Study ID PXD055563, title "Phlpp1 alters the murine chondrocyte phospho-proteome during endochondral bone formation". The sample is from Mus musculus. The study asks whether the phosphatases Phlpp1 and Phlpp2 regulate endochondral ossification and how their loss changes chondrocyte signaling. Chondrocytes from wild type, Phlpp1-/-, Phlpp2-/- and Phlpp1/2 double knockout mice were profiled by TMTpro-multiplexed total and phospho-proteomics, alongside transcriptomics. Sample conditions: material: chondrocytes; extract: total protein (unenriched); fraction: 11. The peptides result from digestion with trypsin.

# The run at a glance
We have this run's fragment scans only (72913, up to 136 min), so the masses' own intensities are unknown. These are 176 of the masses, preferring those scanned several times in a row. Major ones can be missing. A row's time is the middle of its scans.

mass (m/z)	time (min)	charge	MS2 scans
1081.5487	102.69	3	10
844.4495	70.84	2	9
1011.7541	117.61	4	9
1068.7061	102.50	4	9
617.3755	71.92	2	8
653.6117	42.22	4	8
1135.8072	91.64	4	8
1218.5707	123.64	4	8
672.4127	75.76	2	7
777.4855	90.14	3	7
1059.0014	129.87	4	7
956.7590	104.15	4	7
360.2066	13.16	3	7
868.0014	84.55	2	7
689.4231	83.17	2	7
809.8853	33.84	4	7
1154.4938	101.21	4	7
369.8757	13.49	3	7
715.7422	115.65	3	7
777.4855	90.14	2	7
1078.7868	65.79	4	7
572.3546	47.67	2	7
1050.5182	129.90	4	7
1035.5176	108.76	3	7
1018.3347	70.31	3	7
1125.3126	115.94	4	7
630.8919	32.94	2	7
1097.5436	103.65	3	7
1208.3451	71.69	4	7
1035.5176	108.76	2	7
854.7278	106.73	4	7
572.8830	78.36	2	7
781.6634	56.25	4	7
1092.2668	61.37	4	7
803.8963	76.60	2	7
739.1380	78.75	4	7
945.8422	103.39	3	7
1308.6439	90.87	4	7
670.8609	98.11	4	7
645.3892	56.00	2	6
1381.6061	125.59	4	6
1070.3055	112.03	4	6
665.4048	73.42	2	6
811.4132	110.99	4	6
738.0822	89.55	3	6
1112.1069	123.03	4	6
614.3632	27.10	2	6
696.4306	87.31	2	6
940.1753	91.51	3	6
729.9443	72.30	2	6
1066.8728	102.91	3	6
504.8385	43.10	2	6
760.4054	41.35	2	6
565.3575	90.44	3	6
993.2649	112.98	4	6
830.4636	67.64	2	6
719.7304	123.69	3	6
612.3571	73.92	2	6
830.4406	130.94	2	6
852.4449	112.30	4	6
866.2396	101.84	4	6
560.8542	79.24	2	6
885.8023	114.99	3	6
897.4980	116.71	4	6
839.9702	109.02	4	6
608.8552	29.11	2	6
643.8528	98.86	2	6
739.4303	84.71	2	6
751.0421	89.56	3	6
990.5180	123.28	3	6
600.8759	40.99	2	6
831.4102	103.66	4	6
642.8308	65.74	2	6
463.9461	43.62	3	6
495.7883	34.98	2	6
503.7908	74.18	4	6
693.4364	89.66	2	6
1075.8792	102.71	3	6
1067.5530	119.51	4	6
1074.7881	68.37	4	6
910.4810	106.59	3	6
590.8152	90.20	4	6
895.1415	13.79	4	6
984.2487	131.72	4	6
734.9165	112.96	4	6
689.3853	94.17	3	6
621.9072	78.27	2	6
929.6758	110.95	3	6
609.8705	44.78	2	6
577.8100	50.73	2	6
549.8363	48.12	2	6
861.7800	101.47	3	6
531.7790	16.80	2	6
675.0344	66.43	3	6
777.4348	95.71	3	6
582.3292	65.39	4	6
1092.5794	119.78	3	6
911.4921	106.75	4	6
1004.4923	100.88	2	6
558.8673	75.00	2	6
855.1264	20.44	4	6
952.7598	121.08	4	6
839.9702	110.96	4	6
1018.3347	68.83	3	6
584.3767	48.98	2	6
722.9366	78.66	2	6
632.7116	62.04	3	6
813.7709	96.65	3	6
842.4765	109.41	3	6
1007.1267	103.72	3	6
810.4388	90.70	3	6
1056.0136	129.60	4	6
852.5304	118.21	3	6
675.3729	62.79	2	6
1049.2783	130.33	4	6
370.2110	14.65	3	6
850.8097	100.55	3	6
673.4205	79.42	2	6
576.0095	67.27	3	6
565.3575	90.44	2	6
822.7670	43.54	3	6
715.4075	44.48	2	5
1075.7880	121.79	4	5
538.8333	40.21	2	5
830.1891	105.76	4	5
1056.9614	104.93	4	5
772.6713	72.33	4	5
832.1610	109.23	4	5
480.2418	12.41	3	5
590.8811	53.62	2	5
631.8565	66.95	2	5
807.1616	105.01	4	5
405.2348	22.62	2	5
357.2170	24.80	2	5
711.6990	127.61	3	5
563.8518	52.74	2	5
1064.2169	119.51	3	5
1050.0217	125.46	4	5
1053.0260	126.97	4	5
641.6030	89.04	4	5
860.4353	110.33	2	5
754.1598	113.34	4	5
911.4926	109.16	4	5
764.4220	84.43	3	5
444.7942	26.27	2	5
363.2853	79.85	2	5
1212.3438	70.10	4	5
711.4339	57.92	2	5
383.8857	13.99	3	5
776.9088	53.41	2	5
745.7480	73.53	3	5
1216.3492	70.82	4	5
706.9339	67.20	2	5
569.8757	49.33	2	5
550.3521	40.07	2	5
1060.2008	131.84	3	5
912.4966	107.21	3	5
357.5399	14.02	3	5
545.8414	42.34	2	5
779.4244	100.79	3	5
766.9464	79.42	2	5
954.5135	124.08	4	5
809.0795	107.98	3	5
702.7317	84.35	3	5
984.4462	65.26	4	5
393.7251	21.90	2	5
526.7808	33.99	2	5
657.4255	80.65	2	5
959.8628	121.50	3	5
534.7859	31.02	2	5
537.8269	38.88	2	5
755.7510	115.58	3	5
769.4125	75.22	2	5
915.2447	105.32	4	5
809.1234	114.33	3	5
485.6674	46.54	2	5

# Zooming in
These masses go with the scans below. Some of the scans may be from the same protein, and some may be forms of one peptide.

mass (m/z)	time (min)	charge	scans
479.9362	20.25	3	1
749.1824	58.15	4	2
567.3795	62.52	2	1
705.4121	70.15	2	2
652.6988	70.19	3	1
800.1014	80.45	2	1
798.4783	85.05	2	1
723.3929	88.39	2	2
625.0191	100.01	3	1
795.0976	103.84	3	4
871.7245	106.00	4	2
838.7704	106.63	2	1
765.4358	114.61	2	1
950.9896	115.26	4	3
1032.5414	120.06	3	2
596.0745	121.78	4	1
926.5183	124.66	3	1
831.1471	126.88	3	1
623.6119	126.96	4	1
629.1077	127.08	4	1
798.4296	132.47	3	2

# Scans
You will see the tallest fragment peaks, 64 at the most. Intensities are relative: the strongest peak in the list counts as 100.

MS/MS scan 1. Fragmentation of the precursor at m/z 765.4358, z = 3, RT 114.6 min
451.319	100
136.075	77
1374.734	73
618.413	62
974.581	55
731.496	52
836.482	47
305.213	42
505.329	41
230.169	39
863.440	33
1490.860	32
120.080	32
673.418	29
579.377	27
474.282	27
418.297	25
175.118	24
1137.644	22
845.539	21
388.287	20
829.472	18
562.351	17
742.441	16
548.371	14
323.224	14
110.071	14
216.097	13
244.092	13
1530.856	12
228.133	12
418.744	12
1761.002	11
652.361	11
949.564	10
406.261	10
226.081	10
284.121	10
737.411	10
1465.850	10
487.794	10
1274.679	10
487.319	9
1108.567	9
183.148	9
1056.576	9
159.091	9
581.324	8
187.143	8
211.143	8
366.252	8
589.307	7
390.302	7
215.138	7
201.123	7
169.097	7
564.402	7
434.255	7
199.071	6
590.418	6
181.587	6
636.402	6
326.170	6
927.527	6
Candidate: [TMTpro]-LSIINEYLSQSYQK[TMTpro]
Assignment confidence: very high
Protein: Ras GTPase-activating-like protein IQGAP1 (Iqgap1, Q9JKF1)
Peak annotations:
- 451.319: y1
- 136.075: Imm-Y
- 618.413: b3
- 974.581: b6
- 731.496: b4
- 305.213: whole tag
- 505.329: b2
- 579.377: y2
- 418.297: b1
- 1137.644: b7
- 845.539: b5
- 829.472: y4
- 562.351: y2-NH3
- 742.441: y3
- 216.097: internal-SQ
- 244.092: internal-NE
- 228.133: internal-IN
- 226.081: internal-NE-H2O
- 487.319: b2-H2O
- 390.302: a1
- 201.123: internal-SI
- 590.418: a3

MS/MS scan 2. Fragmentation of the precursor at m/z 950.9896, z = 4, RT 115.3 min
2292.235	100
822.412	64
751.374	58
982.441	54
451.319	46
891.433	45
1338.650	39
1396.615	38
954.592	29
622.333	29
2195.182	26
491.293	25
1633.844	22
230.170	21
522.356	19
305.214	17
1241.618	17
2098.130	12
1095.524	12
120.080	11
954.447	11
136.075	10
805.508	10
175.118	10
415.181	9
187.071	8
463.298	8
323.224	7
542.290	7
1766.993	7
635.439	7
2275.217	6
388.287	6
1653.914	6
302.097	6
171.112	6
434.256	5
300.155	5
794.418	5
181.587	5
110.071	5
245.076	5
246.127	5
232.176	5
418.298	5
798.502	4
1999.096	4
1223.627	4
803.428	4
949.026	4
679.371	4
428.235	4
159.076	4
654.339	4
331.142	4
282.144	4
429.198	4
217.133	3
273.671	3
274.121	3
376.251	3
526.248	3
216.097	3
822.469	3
Candidate: [TMTpro]-WMEAC[Carbamidomethyl]LGEDLPPTTELEEGLRN[Deamidated]GVYLAK[TMTpro]
Assignment confidence: high
Protein: Ras GTPase-activating-like protein IQGAP1 (Iqgap1, Q9JKF1)
Peak annotations:
- 2292.235: y18
- 822.412: b4
- 751.374: b3
- 982.441: b5
- 451.319: y1
- 1396.615: b9
- 954.592: y6
- 622.333: b2
- 2195.182: y17
- 491.293: b1
- 522.356: y2
- 305.214: whole tag
- 2098.130: y16
- 1095.524: b6
- 954.447: a5
- 136.075: Imm-Y
- 415.181: internal-LGED
- 187.071: internal-GE
- 463.298: a1
- 1766.993: y13
- 635.439: y3
- 2275.217: y18-NH3
- 1653.914: y12
- 302.097: internal-GED
- 171.112: internal-LG
- 300.155: internal-LGE
- 794.418: a4
- 245.076: internal-ED
- 246.127: internal-C[Carbamidomethyl]L-CO
- 798.502: y4
- 159.076: internal-GE-CO
- 331.142: internal-C[Carbamidomethyl]LG
- 282.144: internal-LGE-H2O
- 429.198: internal-PTTE
- 274.121: internal-C[Carbamidomethyl]L
- 526.248: internal-PPTTE

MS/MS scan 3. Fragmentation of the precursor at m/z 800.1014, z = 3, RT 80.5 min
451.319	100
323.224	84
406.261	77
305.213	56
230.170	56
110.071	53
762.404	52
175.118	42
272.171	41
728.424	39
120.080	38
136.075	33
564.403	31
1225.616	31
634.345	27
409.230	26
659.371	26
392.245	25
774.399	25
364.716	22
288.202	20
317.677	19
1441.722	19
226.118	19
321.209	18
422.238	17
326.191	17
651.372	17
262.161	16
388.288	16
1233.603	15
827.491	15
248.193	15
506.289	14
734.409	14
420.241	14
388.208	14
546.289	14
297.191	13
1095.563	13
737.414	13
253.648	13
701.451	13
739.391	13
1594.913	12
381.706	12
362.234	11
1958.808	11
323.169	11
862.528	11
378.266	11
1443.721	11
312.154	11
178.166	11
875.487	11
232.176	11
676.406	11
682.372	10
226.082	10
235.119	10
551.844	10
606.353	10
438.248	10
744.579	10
Candidate: [TMTpro]-SNQQLEQDLNLMDIK[TMTpro] isolated at M+1
Assignment confidence: high
Alternative assignments: [TMTpro]-SNQQLEQDLN[Deamidated]LMDIK[TMTpro], very low
Protein: a variant or close relative of Ras GTPase-activating-like protein IQGAP1 (Iqgap1, Q9JKF1)
Peak annotations for the first candidate:
- 451.319: y1
- 305.213: whole tag
- 762.404: b4
- 564.403: y2
- 634.345: b3
- 392.245: b1
- 506.289: b2
- 734.409: a4
- 875.487: b5
- 606.353: a3

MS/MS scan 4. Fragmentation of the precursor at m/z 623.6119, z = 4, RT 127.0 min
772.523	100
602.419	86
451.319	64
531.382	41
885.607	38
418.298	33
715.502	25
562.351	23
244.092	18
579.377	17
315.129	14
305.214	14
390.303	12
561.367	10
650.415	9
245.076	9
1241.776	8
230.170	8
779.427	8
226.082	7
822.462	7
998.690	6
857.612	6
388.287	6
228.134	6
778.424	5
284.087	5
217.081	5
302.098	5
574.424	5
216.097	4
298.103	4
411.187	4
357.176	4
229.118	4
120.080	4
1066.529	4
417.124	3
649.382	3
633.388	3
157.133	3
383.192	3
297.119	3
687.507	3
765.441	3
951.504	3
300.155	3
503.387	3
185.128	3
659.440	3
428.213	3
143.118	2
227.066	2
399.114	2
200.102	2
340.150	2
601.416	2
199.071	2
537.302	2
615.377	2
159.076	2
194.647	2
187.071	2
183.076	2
Candidate: [TMTpro]-ILAIGLINEALDEGDAQK[TMTpro]
Assignment confidence: very high
Protein: Ras GTPase-activating-like protein IQGAP1 (Iqgap1, Q9JKF1)
Peak annotations:
- 772.523: b5
- 602.419: b3
- 451.319: y1
- 531.382: b2
- 885.607: b6
- 418.298: b1
- 715.502: b4
- 562.351: y2-NH3
- 244.092: internal-NE
- 579.377: y2
- 315.129: internal-NEA
- 305.214: whole tag
- 390.303: a1
- 561.367: y2-H2O
- 650.415: y3
- 245.076: internal-DE
- 1241.776: b9
- 226.082: internal-NE-H2O
- 822.462: y5
- 998.690: b7
- 857.612: a6
- 228.134: internal-IN
- 284.087: internal-DEG-H2O
- 217.081: internal-DE-CO
- 302.098: internal-DEG
- 574.424: a3
- 216.097: internal-NE-CO
- 357.176: internal-INE
- 229.118: internal-LD
- 1066.529: y7
- 417.124: internal-DEGD
- 633.388: y3-NH3
- 157.133: internal-LA-CO
- 297.119: internal-NEA-H2O
- 687.507: a4
- 765.441: y4
- 951.504: y6
- 300.155: internal-ALD
- 503.387: a2
- 185.128: internal-LA
- 428.213: internal-INEA
- 227.066: internal-DE-H2O
- 200.102: internal-AQ
- 159.076: internal-EG-CO
- 187.071: internal-EG

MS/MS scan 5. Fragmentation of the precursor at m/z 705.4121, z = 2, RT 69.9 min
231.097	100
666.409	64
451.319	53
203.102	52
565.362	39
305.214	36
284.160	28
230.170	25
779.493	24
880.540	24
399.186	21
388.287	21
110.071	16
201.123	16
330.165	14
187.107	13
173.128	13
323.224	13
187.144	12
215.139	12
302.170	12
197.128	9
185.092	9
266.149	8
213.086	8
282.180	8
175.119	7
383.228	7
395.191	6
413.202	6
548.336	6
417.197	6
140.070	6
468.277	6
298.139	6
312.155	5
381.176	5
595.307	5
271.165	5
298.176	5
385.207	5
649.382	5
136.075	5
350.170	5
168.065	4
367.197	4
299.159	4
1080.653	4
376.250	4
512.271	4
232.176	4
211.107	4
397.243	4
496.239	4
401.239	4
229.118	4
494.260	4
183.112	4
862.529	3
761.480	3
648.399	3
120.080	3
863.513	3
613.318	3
Candidate: TEVSLTLTNK[TMTpro]
Assignment confidence: very high
Protein: Ras GTPase-activating-like protein IQGAP1 (Iqgap1, Q9JKF1)
Peak annotations:
- 231.097: b2
- 666.409: y3
- 451.319: y1
- 203.102: a2
- 565.362: y2
- 305.214: whole tag
- 779.493: y4
- 880.540: y5
- 399.186: b4-H2O
- 201.123: internal-SL
- 330.165: b3
- 187.107: internal-VS
- 173.128: internal-SL-CO
- 187.144: internal-LT-CO
- 215.139: internal-LT
- 302.170: a3
- 197.128: internal-LT-H2O
- 213.086: b2-H2O
- 548.336: y2-NH3
- 417.197: b4
- 312.155: b3-H2O
- 649.382: y3-NH3
- 1080.653: y7
- 512.271: b5-H2O
- 211.107: internal-EV-H2O
- 401.239: internal-VSLT
- 229.118: internal-EV
- 183.112: internal-SL-H2O
- 862.529: y5-H2O
- 761.480: y4-H2O
- 648.399: y3-H2O
- 863.513: y5-NH3
- 613.318: b6-H2O

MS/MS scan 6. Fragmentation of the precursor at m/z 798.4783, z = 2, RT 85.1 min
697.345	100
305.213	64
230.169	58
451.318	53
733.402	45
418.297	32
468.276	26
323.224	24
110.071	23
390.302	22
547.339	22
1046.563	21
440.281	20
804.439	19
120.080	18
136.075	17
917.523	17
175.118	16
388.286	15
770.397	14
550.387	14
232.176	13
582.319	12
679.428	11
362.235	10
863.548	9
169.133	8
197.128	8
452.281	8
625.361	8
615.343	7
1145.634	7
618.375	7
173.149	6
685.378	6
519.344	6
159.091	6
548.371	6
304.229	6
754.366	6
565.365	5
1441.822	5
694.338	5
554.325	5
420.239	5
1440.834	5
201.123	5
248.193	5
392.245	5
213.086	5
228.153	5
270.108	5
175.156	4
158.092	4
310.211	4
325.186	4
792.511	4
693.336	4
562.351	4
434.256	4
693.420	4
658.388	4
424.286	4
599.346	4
Candidate: [TMTpro]-LEADALEVK[TMTpro]
Assignment confidence: very high
Protein: Early endosome antigen 1 (Eea1, Q8BL66)
Peak annotations:
- 305.213: whole tag
- 451.318: y1
- 733.402: b4
- 418.297: b1
- 390.302: a1
- 547.339: b2
- 1046.563: b7
- 804.439: b5
- 917.523: b6
- 550.387: y2
- 679.428: y3
- 863.548: y5
- 1145.634: b8
- 618.375: b3
- 519.344: a2
- 792.511: y4

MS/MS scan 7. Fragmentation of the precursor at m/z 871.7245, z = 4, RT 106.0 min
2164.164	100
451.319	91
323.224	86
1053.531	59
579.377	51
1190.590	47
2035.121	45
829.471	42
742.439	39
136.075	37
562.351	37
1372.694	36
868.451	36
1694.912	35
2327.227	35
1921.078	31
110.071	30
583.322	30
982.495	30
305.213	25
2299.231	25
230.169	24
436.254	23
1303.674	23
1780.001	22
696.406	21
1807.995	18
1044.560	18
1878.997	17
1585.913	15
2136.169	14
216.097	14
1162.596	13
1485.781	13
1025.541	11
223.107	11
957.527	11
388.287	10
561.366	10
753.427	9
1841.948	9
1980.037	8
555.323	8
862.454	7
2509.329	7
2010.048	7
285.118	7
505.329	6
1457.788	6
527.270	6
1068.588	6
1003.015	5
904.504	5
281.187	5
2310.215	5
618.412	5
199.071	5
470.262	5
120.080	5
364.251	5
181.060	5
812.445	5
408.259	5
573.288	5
Candidate: [TMTpro]-MFLGDNAHLSIINEYLSQSYQK[TMTpro]FR isolated at M+1
Assignment confidence: high
Protein: Ras GTPase-activating-like protein IQGAP1 (Iqgap1, Q9JKF1)
Peak annotations:
- 1053.531: b7
- 1190.590: b8
- 136.075: Imm-Y
- 1372.694: b10-H2O
- 868.451: b5
- 110.071: Imm-H
- 583.322: b2
- 982.495: b6
- 305.213: whole tag
- 436.254: b1
- 1303.674: b9
- 696.406: b3
- 1162.596: a8
- 1485.781: b11-H2O
- 1025.541: a7
- 753.427: b4
- 1841.948: b14-H2O
- 1980.037: y13
- 555.323: a2
- 1003.015: b15-H2O²⁺
- 470.262: internal-IINE
- 120.080: Imm-F
- 812.445: y10²⁺
- 408.259: a1

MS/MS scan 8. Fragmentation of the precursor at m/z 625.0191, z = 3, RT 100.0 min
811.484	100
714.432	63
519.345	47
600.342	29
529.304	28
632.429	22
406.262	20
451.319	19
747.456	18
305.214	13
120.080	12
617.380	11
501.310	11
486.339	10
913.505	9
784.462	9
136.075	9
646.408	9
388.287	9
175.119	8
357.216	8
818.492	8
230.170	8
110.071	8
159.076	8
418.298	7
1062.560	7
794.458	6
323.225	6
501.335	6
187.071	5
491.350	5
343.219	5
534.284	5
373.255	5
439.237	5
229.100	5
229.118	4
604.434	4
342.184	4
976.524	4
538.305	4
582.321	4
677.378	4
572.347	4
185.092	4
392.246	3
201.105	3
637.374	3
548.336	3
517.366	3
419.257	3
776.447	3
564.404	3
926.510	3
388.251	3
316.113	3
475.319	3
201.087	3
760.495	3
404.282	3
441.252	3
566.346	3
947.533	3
Candidate: [TMTpro]-TLIN[Deamidated]AEDPPMIVVR
Assignment confidence: very high
Protein: Ras GTPase-activating-like protein IQGAP1 (Iqgap1, Q9JKF1)
Peak annotations:
- 811.484: y7
- 714.432: y6
- 519.345: b2
- 632.429: b3
- 406.262: b1
- 747.456: b4
- 305.214: whole tag
- 617.380: y5
- 486.339: y4
- 175.119: y1
- 818.492: b5
- 159.076: internal-N[Deamidated]A-CO
- 1062.560: b7
- 794.458: y7-NH3
- 501.335: b2-H2O
- 187.071: internal-N[Deamidated]A
- 491.350: a2
- 373.255: y3
- 439.237: internal-PPMI
- 229.100: internal-PM
- 229.118: internal-IN[Deamidated]
- 604.434: a3
- 342.184: internal-PMI
- 538.305: internal-PPMIV
- 201.105: internal-PM-CO
- 637.374: internal-PPMIVV
- 926.510: y8
- 316.113: internal-N[Deamidated]AE
- 201.087: internal-AE
- 441.252: internal-PMIV
- 947.533: b6

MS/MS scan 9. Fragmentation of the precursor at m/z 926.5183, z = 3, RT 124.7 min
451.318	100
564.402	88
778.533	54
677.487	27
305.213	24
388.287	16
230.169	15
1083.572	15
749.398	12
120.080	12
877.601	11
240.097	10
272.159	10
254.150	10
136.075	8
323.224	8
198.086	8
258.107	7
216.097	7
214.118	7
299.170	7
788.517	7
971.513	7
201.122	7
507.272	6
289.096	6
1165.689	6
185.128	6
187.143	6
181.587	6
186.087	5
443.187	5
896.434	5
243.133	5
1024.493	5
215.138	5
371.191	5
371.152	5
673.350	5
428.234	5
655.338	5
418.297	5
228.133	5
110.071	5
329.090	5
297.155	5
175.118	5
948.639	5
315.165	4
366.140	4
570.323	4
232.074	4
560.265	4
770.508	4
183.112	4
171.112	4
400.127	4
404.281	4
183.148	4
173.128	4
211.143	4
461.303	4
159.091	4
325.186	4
Candidate: VNTSSALANISLALEQGC[Carbamidomethyl]AVTLLK[TMTpro]
Assignment confidence: very high
Protein: Ras GTPase-activating-like protein IQGAP1 (Iqgap1, Q9JKF1)
Peak annotations:
- 451.318: y1
- 564.402: y2
- 778.533: y4
- 677.487: y3
- 305.213: whole tag
- 877.601: y5
- 240.097: internal-EQ-H2O
- 272.159: internal-SAL
- 254.150: internal-SAL-H2O
- 198.086: internal-NT-H2O
- 258.107: internal-EQ
- 216.097: internal-NT
- 214.118: b2
- 299.170: internal-LAN
- 971.513: b10
- 201.122: internal-IS
- 289.096: internal-GC[Carbamidomethyl]A
- 1165.689: y8
- 185.128: internal-AL
- 187.143: internal-TL-CO
- 186.087: internal-AN
- 243.133: internal-LE
- 215.138: internal-TL
- 371.191: internal-LEQ
- 673.350: b7
- 655.338: b7-H2O
- 228.133: internal-NI
- 297.155: b3-H2O
- 948.639: y6
- 315.165: b3
- 232.074: internal-C[Carbamidomethyl]A
- 560.265: b6
- 183.112: internal-IS-H2O
- 171.112: internal-AV
- 173.128: internal-IS-CO

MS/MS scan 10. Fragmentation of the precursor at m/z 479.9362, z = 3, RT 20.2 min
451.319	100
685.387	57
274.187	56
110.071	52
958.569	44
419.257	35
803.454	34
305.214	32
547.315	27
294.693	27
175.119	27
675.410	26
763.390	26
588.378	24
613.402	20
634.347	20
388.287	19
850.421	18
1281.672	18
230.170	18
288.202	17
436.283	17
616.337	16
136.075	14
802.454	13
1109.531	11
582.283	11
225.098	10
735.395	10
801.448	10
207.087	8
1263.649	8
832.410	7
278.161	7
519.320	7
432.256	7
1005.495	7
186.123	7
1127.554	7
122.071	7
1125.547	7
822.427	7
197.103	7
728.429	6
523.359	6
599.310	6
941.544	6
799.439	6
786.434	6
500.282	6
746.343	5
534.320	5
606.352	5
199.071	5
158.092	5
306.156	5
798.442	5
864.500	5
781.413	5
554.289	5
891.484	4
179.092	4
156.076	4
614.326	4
Candidate: [TMTpro]-NQSESHK[TMTpro]
Assignment confidence: very high
Protein: Early endosome antigen 1 (Eea1, Q8BL66)
Peak annotations:
- 451.319: y1
- 110.071: Imm-H
- 419.257: b1
- 305.214: whole tag
- 547.315: b2
- 294.693: y2²⁺
- 675.410: y3
- 763.390: b4
- 588.378: y2
- 634.347: b3
- 850.421: b5
- 616.337: b3-H2O
- 735.395: a4
- 832.410: b5-H2O
- 519.320: a2
- 822.427: a5
- 786.434: y4-H2O
- 606.352: a3
- 891.484: y5

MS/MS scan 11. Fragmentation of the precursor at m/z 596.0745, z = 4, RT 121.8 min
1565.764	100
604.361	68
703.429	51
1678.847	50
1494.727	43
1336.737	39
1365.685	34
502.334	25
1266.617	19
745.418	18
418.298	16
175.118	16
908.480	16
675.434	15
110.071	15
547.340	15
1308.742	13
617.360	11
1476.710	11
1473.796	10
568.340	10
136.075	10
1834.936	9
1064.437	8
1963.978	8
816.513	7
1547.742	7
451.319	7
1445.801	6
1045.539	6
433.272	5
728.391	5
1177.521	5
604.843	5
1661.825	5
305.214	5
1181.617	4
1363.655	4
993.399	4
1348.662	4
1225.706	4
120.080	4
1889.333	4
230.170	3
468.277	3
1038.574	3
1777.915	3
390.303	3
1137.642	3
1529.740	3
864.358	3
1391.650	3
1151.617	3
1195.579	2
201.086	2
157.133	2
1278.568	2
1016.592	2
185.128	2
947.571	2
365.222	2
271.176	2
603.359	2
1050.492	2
Candidate: unidentified

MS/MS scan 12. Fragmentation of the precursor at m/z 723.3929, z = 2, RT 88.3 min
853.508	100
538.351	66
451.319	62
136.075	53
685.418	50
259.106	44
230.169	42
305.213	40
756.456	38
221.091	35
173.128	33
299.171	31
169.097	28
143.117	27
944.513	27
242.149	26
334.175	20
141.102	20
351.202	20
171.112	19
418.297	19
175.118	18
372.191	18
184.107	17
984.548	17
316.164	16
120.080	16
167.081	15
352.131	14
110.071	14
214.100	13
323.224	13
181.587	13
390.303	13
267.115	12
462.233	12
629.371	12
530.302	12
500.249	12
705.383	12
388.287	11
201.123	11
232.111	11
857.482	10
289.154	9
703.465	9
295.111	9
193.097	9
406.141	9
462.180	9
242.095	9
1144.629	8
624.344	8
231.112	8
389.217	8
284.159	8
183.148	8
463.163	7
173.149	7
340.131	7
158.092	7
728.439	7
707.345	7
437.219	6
Candidate: YGIQMPAFSK[TMTpro]
Assignment confidence: very high
Protein: Ras GTPase-activating-like protein IQGAP1 (Iqgap1, Q9JKF1) (or a close relative)
Peak annotations:
- 853.508: y5
- 538.351: y2
- 451.319: y1
- 136.075: Imm-Y
- 685.418: y3
- 305.213: whole tag
- 756.456: y4
- 221.091: b2
- 299.171: internal-GIQ
- 334.175: b3
- 984.548: y6
- 316.164: b3-H2O
- 120.080: Imm-F
- 462.233: b4
- 193.097: a2

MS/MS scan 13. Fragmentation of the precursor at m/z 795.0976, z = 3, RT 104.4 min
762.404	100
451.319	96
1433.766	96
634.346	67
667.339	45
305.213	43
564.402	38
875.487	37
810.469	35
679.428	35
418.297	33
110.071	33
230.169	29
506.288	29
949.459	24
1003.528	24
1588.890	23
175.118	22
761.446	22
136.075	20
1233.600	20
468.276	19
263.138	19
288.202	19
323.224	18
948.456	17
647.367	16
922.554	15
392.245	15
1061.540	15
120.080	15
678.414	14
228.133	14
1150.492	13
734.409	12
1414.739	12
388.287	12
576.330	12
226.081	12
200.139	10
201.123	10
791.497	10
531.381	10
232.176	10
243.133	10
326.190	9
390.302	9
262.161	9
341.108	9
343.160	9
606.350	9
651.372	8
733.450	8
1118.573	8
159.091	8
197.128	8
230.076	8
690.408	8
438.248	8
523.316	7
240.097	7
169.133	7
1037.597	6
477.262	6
Candidate: [TMTpro]-SNQQLENDLNLMDIK[TMTpro]
Assignment confidence: very high
Protein: Ras GTPase-activating-like protein IQGAP1 (Iqgap1, Q9JKF1)
Peak annotations:
- 762.404: b4
- 451.319: y1
- 634.346: b3
- 305.213: whole tag
- 564.402: y2
- 875.487: b5
- 810.469: y4
- 679.428: y3
- 506.288: b2
- 1233.600: b8
- 392.245: b1
- 734.409: a4
- 343.160: internal-NDL
- 606.350: a3
- 1118.573: b7
- 1037.597: y6

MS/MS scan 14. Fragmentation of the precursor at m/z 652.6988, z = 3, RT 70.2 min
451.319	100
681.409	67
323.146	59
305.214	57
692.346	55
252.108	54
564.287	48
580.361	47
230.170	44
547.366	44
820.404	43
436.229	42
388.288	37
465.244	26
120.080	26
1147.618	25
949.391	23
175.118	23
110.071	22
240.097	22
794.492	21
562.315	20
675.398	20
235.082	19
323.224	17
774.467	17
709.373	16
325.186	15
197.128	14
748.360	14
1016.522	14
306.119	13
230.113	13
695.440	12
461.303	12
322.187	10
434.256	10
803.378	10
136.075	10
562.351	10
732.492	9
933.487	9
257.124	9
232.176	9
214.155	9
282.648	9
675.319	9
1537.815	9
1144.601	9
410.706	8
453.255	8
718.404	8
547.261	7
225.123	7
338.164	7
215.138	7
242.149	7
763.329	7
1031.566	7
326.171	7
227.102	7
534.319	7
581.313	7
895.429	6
Candidate: NHALQQQLTQLTEK[TMTpro]
Assignment confidence: very high
Protein: Early endosome antigen 1 (Eea1, Q8BL66)
Peak annotations:
- 451.319: y1
- 681.409: y3
- 323.146: b3
- 305.214: whole tag
- 692.346: b6
- 252.108: b2
- 564.287: b5
- 580.361: y2
- 820.404: b7
- 436.229: b4
- 110.071: Imm-H
- 794.492: y4
- 235.082: b2-NH3
- 197.128: internal-LT-H2O
- 1016.522: b9-H2O
- 306.119: b3-NH3
- 230.113: internal-TQ
- 322.187: internal-HAL
- 803.378: b7-NH3
- 562.351: y2-H2O
- 933.487: b8
- 257.124: internal-QQ
- 214.155: internal-LQ-CO
- 282.648: b5²⁺
- 675.319: b6-NH3
- 410.706: b7²⁺
- 547.261: b5-NH3
- 338.164: b6-NH3²⁺
- 215.138: internal-LT
- 242.149: internal-LQ

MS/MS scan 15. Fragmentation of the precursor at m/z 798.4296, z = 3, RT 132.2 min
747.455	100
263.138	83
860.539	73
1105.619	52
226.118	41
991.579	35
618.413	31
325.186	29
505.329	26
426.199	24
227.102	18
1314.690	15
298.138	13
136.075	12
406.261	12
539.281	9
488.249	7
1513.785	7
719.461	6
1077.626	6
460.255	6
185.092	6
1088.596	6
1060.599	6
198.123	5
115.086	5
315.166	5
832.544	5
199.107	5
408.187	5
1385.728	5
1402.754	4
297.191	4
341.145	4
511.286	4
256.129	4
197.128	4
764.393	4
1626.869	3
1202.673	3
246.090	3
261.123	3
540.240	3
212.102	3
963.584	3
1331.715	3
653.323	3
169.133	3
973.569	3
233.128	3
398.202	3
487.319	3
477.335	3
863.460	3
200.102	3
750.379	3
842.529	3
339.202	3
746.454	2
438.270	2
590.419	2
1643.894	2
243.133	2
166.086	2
Candidate: [TMTpro]-TVLELMNPEAQLPQVYPF
Assignment confidence: very high
Protein: Ras GTPase-activating-like protein IQGAP1 (Iqgap1, Q9JKF1)
Peak annotations:
- 747.455: b4
- 263.138: y2
- 860.539: b5
- 1105.619: b7
- 226.118: internal-PQ
- 991.579: b6
- 618.413: b3
- 325.186: internal-PQV
- 505.329: b2
- 426.199: y3
- 227.102: internal-PE
- 1314.690: b9-NH3
- 298.138: internal-PEA
- 136.075: Imm-Y
- 406.261: b1
- 539.281: internal-PEAQL
- 488.249: internal-PQVY
- 1513.785: b11-NH3
- 719.461: a4
- 1077.626: a7
- 1088.596: b7-NH3
- 198.123: internal-PQ-CO
- 832.544: a5
- 199.107: internal-PE-CO
- 1385.728: b10-NH3
- 1402.754: b10
- 341.145: internal-NPE
- 1626.869: b12-NH3
- 1202.673: b8
- 246.090: internal-MN
- 261.123: internal-YP
- 212.102: internal-NP
- 963.584: a6
- 1331.715: b9
- 653.323: y5
- 973.569: b6-H2O
- 233.128: internal-YP-CO
- 487.319: b2-H2O
- 477.335: a2
- 863.460: y7
- 200.102: internal-AQ
- 750.379: y6
- 842.529: b5-H2O
- 339.202: internal-QLP
- 438.270: internal-LPQV
- 590.419: a3
- 1643.894: b12
- 243.133: internal-LE
- 166.086: y1

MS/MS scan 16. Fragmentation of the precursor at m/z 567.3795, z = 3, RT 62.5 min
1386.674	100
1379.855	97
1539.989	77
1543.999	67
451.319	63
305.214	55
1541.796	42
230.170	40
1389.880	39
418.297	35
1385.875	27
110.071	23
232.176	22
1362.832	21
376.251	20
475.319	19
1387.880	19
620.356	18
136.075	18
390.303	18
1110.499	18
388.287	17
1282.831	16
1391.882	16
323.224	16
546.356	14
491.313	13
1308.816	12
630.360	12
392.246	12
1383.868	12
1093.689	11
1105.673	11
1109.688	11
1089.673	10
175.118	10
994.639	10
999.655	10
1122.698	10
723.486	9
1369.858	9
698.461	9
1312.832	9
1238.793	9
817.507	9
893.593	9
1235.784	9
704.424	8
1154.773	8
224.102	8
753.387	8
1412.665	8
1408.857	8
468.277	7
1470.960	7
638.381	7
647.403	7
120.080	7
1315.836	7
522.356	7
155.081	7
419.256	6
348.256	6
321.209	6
Candidate: [TMTpro]-IQTGLK[TMTpro]K[TMTpro]
Assignment confidence: high
Protein: Ras GTPase-activating-like protein IQGAP1 (Iqgap1, Q9JKF1)
Peak annotations:
- 451.319: y1
- 305.214: whole tag
- 418.297: b1
- 390.303: a1
- 1282.831: y6
- 546.356: b2
- 817.507: b5
- 704.424: b4
- 1154.773: y5
- 647.403: b3

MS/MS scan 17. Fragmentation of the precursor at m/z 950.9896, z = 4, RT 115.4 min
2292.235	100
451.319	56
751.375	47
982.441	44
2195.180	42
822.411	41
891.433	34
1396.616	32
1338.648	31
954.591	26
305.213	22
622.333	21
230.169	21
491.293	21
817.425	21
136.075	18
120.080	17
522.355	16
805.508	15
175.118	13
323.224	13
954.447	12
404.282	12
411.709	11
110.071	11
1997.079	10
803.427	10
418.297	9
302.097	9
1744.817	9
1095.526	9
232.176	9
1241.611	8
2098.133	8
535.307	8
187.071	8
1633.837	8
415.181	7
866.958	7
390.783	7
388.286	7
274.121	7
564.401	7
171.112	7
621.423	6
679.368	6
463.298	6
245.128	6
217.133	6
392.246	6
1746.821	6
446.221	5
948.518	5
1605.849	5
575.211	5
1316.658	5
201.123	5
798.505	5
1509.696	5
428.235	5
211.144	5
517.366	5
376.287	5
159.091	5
Same precursor as scan 2 and at about the same time. The peaks in common include scan 2's b9, y1, y2, y4, y6, y16, y17 and y18.
Candidate: [TMTpro]-WMEAC[Carbamidomethyl]LGEDLPPTTELEEGLRN[Deamidated]GVYLAK[TMTpro]
Assignment confidence: high
Protein: Ras GTPase-activating-like protein IQGAP1 (Iqgap1, Q9JKF1)
Peak annotations:
- 2292.235: y18
- 451.319: y1
- 751.375: b3
- 982.441: b5
- 2195.180: y17
- 822.411: b4
- 1396.616: b9
- 954.591: y6
- 305.213: whole tag
- 622.333: b2
- 491.293: b1
- 136.075: Imm-Y
- 522.355: y2
- 954.447: a5
- 1997.079: y15
- 302.097: internal-GED
- 1095.526: b6
- 2098.133: y16
- 535.307: y7²⁺
- 187.071: internal-GE
- 415.181: internal-LGED
- 274.121: internal-C[Carbamidomethyl]L
- 171.112: internal-LG
- 463.298: a1
- 948.518: y14²⁺
- 798.505: y4
- 1509.696: b10
- 211.144: internal-LP
- 159.091: Imm-W

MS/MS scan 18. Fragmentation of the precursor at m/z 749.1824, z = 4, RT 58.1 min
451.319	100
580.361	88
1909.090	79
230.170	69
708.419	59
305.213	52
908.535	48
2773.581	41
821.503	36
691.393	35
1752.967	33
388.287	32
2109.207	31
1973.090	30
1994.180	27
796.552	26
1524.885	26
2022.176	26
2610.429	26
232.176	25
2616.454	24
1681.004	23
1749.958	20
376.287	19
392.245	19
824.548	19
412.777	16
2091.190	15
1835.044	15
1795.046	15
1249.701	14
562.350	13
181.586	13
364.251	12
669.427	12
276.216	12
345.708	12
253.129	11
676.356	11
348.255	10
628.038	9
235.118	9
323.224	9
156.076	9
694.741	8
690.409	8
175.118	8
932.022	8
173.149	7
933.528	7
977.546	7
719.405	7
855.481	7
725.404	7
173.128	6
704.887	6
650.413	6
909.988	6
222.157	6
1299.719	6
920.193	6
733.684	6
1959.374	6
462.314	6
Candidate: [TMTpro]-SK[TMTpro]PM[Oxidation]K[TMTpro]EDNNLSLQEK[TMTpro]
Assignment confidence: very high
Protein: Ras GTPase-activating-like protein IQGAP1 (Iqgap1, Q9JKF1)
Peak annotations:
- 451.319: y1
- 580.361: y2
- 1909.090: b9-CH4SO
- 708.419: y3
- 305.213: whole tag
- 908.535: y5
- 821.503: y4
- 691.393: y3-NH3
- 2109.207: b11-CH4SO
- 1973.090: b9
- 796.552: a2
- 2022.176: b10-CH4SO
- 1681.004: b7-CH4SO
- 392.245: b1
- 824.548: b2
- 412.777: b2²⁺
- 1795.046: b8-CH4SO
- 1249.701: y8
- 562.350: y2-H2O
- 364.251: a1
- 345.708: y3-H2O²⁺
- 690.409: y3-H2O

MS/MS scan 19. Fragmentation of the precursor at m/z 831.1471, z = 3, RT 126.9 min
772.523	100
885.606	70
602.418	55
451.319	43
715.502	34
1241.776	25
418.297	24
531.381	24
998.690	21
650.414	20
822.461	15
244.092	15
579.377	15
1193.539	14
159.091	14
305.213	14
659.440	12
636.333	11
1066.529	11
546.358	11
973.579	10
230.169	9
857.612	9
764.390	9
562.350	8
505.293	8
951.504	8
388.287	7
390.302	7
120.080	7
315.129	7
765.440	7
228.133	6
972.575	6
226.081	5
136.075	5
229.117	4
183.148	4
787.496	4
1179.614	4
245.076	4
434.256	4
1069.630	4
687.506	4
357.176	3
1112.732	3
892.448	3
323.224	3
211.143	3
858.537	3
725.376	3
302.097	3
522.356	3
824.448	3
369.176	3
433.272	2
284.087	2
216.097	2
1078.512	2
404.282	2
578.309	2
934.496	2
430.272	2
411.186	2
Same neutral mass as scan 4, in a different charge state and at about the same time. Shared peaks include scan 4's b9, y1, y2, y3, y4, y5, y6 and y7.
Candidate: [TMTpro]-ILAIGLINEALDEGDAQK[TMTpro]
Assignment confidence: very high
Protein: Ras GTPase-activating-like protein IQGAP1 (Iqgap1, Q9JKF1)
Peak annotations:
- 772.523: b5
- 885.606: b6
- 602.418: b3
- 451.319: y1
- 715.502: b4
- 1241.776: b9
- 418.297: b1
- 531.381: b2
- 998.690: b7
- 650.414: y3
- 822.461: y5
- 244.092: internal-NE
- 579.377: y2
- 305.213: whole tag
- 1066.529: y7
- 857.612: a6
- 562.350: y2-NH3
- 951.504: y6
- 390.302: a1
- 315.129: internal-NEA
- 765.440: y4
- 228.133: internal-IN
- 226.081: internal-NE-H2O
- 229.117: internal-LD
- 1179.614: y8
- 245.076: internal-DE
- 687.506: a4
- 357.176: internal-INE
- 1112.732: b8
- 302.097: internal-DEG
- 284.087: internal-DEG-H2O
- 216.097: internal-NE-CO

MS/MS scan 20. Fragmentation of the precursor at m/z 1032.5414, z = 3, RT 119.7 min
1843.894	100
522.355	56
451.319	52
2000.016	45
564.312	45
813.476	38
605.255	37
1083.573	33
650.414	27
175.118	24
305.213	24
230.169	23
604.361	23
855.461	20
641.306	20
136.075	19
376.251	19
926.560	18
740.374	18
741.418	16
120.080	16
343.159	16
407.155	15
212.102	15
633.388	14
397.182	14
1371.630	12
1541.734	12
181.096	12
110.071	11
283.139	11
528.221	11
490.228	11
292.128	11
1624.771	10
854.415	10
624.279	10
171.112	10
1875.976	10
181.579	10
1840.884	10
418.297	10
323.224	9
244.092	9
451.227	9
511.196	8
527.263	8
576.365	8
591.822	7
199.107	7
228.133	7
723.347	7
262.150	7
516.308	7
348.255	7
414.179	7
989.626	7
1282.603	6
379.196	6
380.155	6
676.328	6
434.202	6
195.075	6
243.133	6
Candidate: NPNAMLVNLEEGLAPTYQDVLYQAK[TMTpro]
Assignment confidence: very high
Protein: Ras GTPase-activating-like protein IQGAP1 (Iqgap1, Q9JKF1)
Peak annotations:
- 522.355: y2
- 451.319: y1
- 813.476: y4
- 605.255: internal-PTYQD
- 650.414: y3
- 305.213: whole tag
- 641.306: b6
- 136.075: Imm-Y
- 926.560: y5
- 740.374: b7
- 343.159: internal-QDV
- 407.155: internal-YQD
- 212.102: b2
- 633.388: y3-NH3
- 397.182: b4
- 283.139: internal-PNA
- 528.221: b5
- 490.228: internal-PTYQ
- 854.415: b8
- 624.279: b6-NH3
- 511.196: b5-NH3
- 527.263: internal-PNAML
- 723.347: b7-NH3
- 414.179: internal-PNAM
- 1282.603: b12
- 380.155: b4-NH3
- 195.075: b2-NH3

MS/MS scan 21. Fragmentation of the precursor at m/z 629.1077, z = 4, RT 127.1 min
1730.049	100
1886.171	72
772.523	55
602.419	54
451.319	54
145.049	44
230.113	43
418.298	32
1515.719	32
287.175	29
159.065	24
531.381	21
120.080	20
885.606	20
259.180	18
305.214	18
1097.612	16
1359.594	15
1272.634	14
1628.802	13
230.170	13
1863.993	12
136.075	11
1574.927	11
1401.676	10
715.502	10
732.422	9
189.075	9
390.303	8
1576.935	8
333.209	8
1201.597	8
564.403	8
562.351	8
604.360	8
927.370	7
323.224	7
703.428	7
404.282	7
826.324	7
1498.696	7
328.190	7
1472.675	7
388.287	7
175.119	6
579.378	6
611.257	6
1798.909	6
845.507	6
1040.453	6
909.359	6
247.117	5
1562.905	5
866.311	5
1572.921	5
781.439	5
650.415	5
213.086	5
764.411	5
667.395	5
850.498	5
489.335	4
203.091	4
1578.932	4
Compared with scan 19, the neutral mass is about 21.98 Da heavier. Recurring here: that scan's b2, b3, b4, b5, b6, y1, y2 and y3. Moved by the same mass: that scan's y8 to 1201.597.
Candidate: [TMTpro]-ILAIGLINEALDEGDAQK[TMTpro] plus a sodium ion in place of a proton (+21.982 Da), site not determined
Assignment confidence: high
Protein: Ras GTPase-activating-like protein IQGAP1 (Iqgap1, Q9JKF1)
Peak annotations:
- 772.523: b5
- 602.419: b3
- 451.319: y1
- 418.298: b1
- 1515.719: y11
- 531.381: b2
- 885.606: b6
- 305.214: whole tag
- 1272.634: y9
- 1628.802: y12
- 1863.993: b15
- 1401.676: y10
- 715.502: b4
- 390.303: a1
- 1201.597: y8
- 562.351: y2-NH3
- 1498.696: y11-NH3
- 579.378: y2
- 1798.909: y14
- 650.415: y3

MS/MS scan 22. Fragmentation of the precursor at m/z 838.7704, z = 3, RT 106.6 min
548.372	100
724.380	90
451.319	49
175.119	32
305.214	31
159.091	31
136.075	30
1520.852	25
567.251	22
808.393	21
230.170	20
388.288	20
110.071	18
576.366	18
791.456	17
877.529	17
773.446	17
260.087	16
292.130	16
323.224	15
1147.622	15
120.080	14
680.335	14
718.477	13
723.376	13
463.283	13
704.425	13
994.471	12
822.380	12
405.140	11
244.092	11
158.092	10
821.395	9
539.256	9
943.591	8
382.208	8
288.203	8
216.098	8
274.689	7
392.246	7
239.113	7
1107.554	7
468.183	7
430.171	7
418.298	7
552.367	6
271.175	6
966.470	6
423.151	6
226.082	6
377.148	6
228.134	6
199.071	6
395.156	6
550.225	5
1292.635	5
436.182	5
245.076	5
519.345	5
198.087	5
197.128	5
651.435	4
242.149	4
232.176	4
Candidate: HTDNVIQWLNAM[Oxidation]DEIGLPK[TMTpro]
Assignment confidence: very high
Protein: Ras GTPase-activating-like protein IQGAP1 (Iqgap1, Q9JKF1)
Peak annotations:
- 548.372: y2
- 451.319: y1
- 305.214: whole tag
- 159.091: Imm-W
- 567.251: b5
- 808.393: b7
- 110.071: Imm-H
- 680.335: b6
- 718.477: y4
- 994.471: b8
- 539.256: a5
- 274.689: y2²⁺
- 239.113: b2
- 1107.554: b9
- 468.183: b4
- 226.082: b4-NH3²⁺
- 550.225: b5-NH3
- 1292.635: b11

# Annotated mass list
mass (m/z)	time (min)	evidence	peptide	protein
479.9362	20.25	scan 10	[TMTpro]-NQSESHK[TMTpro]	Eea1
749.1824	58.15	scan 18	[TMTpro]-SK[TMTpro]PM[Oxidation]K[TMTpro]EDNNLSLQEK[TMTpro]	Iqgap1
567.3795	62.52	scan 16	[TMTpro]-IQTGLK[TMTpro]K[TMTpro]	Iqgap1
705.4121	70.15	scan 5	TEVSLTLTNK[TMTpro]	Iqgap1
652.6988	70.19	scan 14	NHALQQQLTQLTEK[TMTpro]	Eea1
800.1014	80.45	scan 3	[TMTpro]-SNQQLEQDLNLMDIK[TMTpro] isolated at M+1	a variant or close relative of Iqgap1
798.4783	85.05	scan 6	[TMTpro]-LEADALEVK[TMTpro]	Eea1
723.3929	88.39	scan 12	YGIQMPAFSK[TMTpro]	Iqgap1 (or a close relative)
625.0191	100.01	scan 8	[TMTpro]-TLIN[Deamidated]AEDPPMIVVR	Iqgap1
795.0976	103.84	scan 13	[TMTpro]-SNQQLENDLNLMDIK[TMTpro]	Iqgap1
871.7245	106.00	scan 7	[TMTpro]-MFLGDNAHLSIINEYLSQSYQK[TMTpro]FR isolated at M+1	Iqgap1
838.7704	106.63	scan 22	HTDNVIQWLNAM[Oxidation]DEIGLPK[TMTpro]	Iqgap1
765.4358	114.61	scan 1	[TMTpro]-LSIINEYLSQSYQK[TMTpro]	Iqgap1
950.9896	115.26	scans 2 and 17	[TMTpro]-WMEAC[Carbamidomethyl]LGEDLPPTTELEEGLRN[Deamidated]GVYLAK[TMTpro]	Iqgap1
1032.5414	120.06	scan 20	NPNAMLVNLEEGLAPTYQDVLYQAK[TMTpro]	Iqgap1
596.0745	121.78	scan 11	not assigned	-
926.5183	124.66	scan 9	VNTSSALANISLALEQGC[Carbamidomethyl]AVTLLK[TMTpro]	Iqgap1
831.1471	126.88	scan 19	[TMTpro]-ILAIGLINEALDEGDAQK[TMTpro]	Iqgap1
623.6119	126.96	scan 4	[TMTpro]-ILAIGLINEALDEGDAQK[TMTpro]	Iqgap1
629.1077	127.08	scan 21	[TMTpro]-ILAIGLINEALDEGDAQK[TMTpro] plus a sodium ion in place of a proton (+21.982 Da), site not determined	Iqgap1
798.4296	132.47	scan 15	[TMTpro]-TVLELMNPEAQLPQVYPF	Iqgap1

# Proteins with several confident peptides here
- Scans 1, 2, 3, 4, 5, 7, 8, 9, 12, 13, 15, 16, 17, 18, 19, 20, 21 and 22: 15 peptides of Ras GTPase-activating-like protein IQGAP1 (Iqgap1, Q9JKF1) or of its close relatives.
- Scans 6, 10 and 14: 3 peptides of Early endosome antigen 1 (Eea1, Q8BL66). These scans cover residues 570-583, 586-592 and 735-743 of its 1411 residues.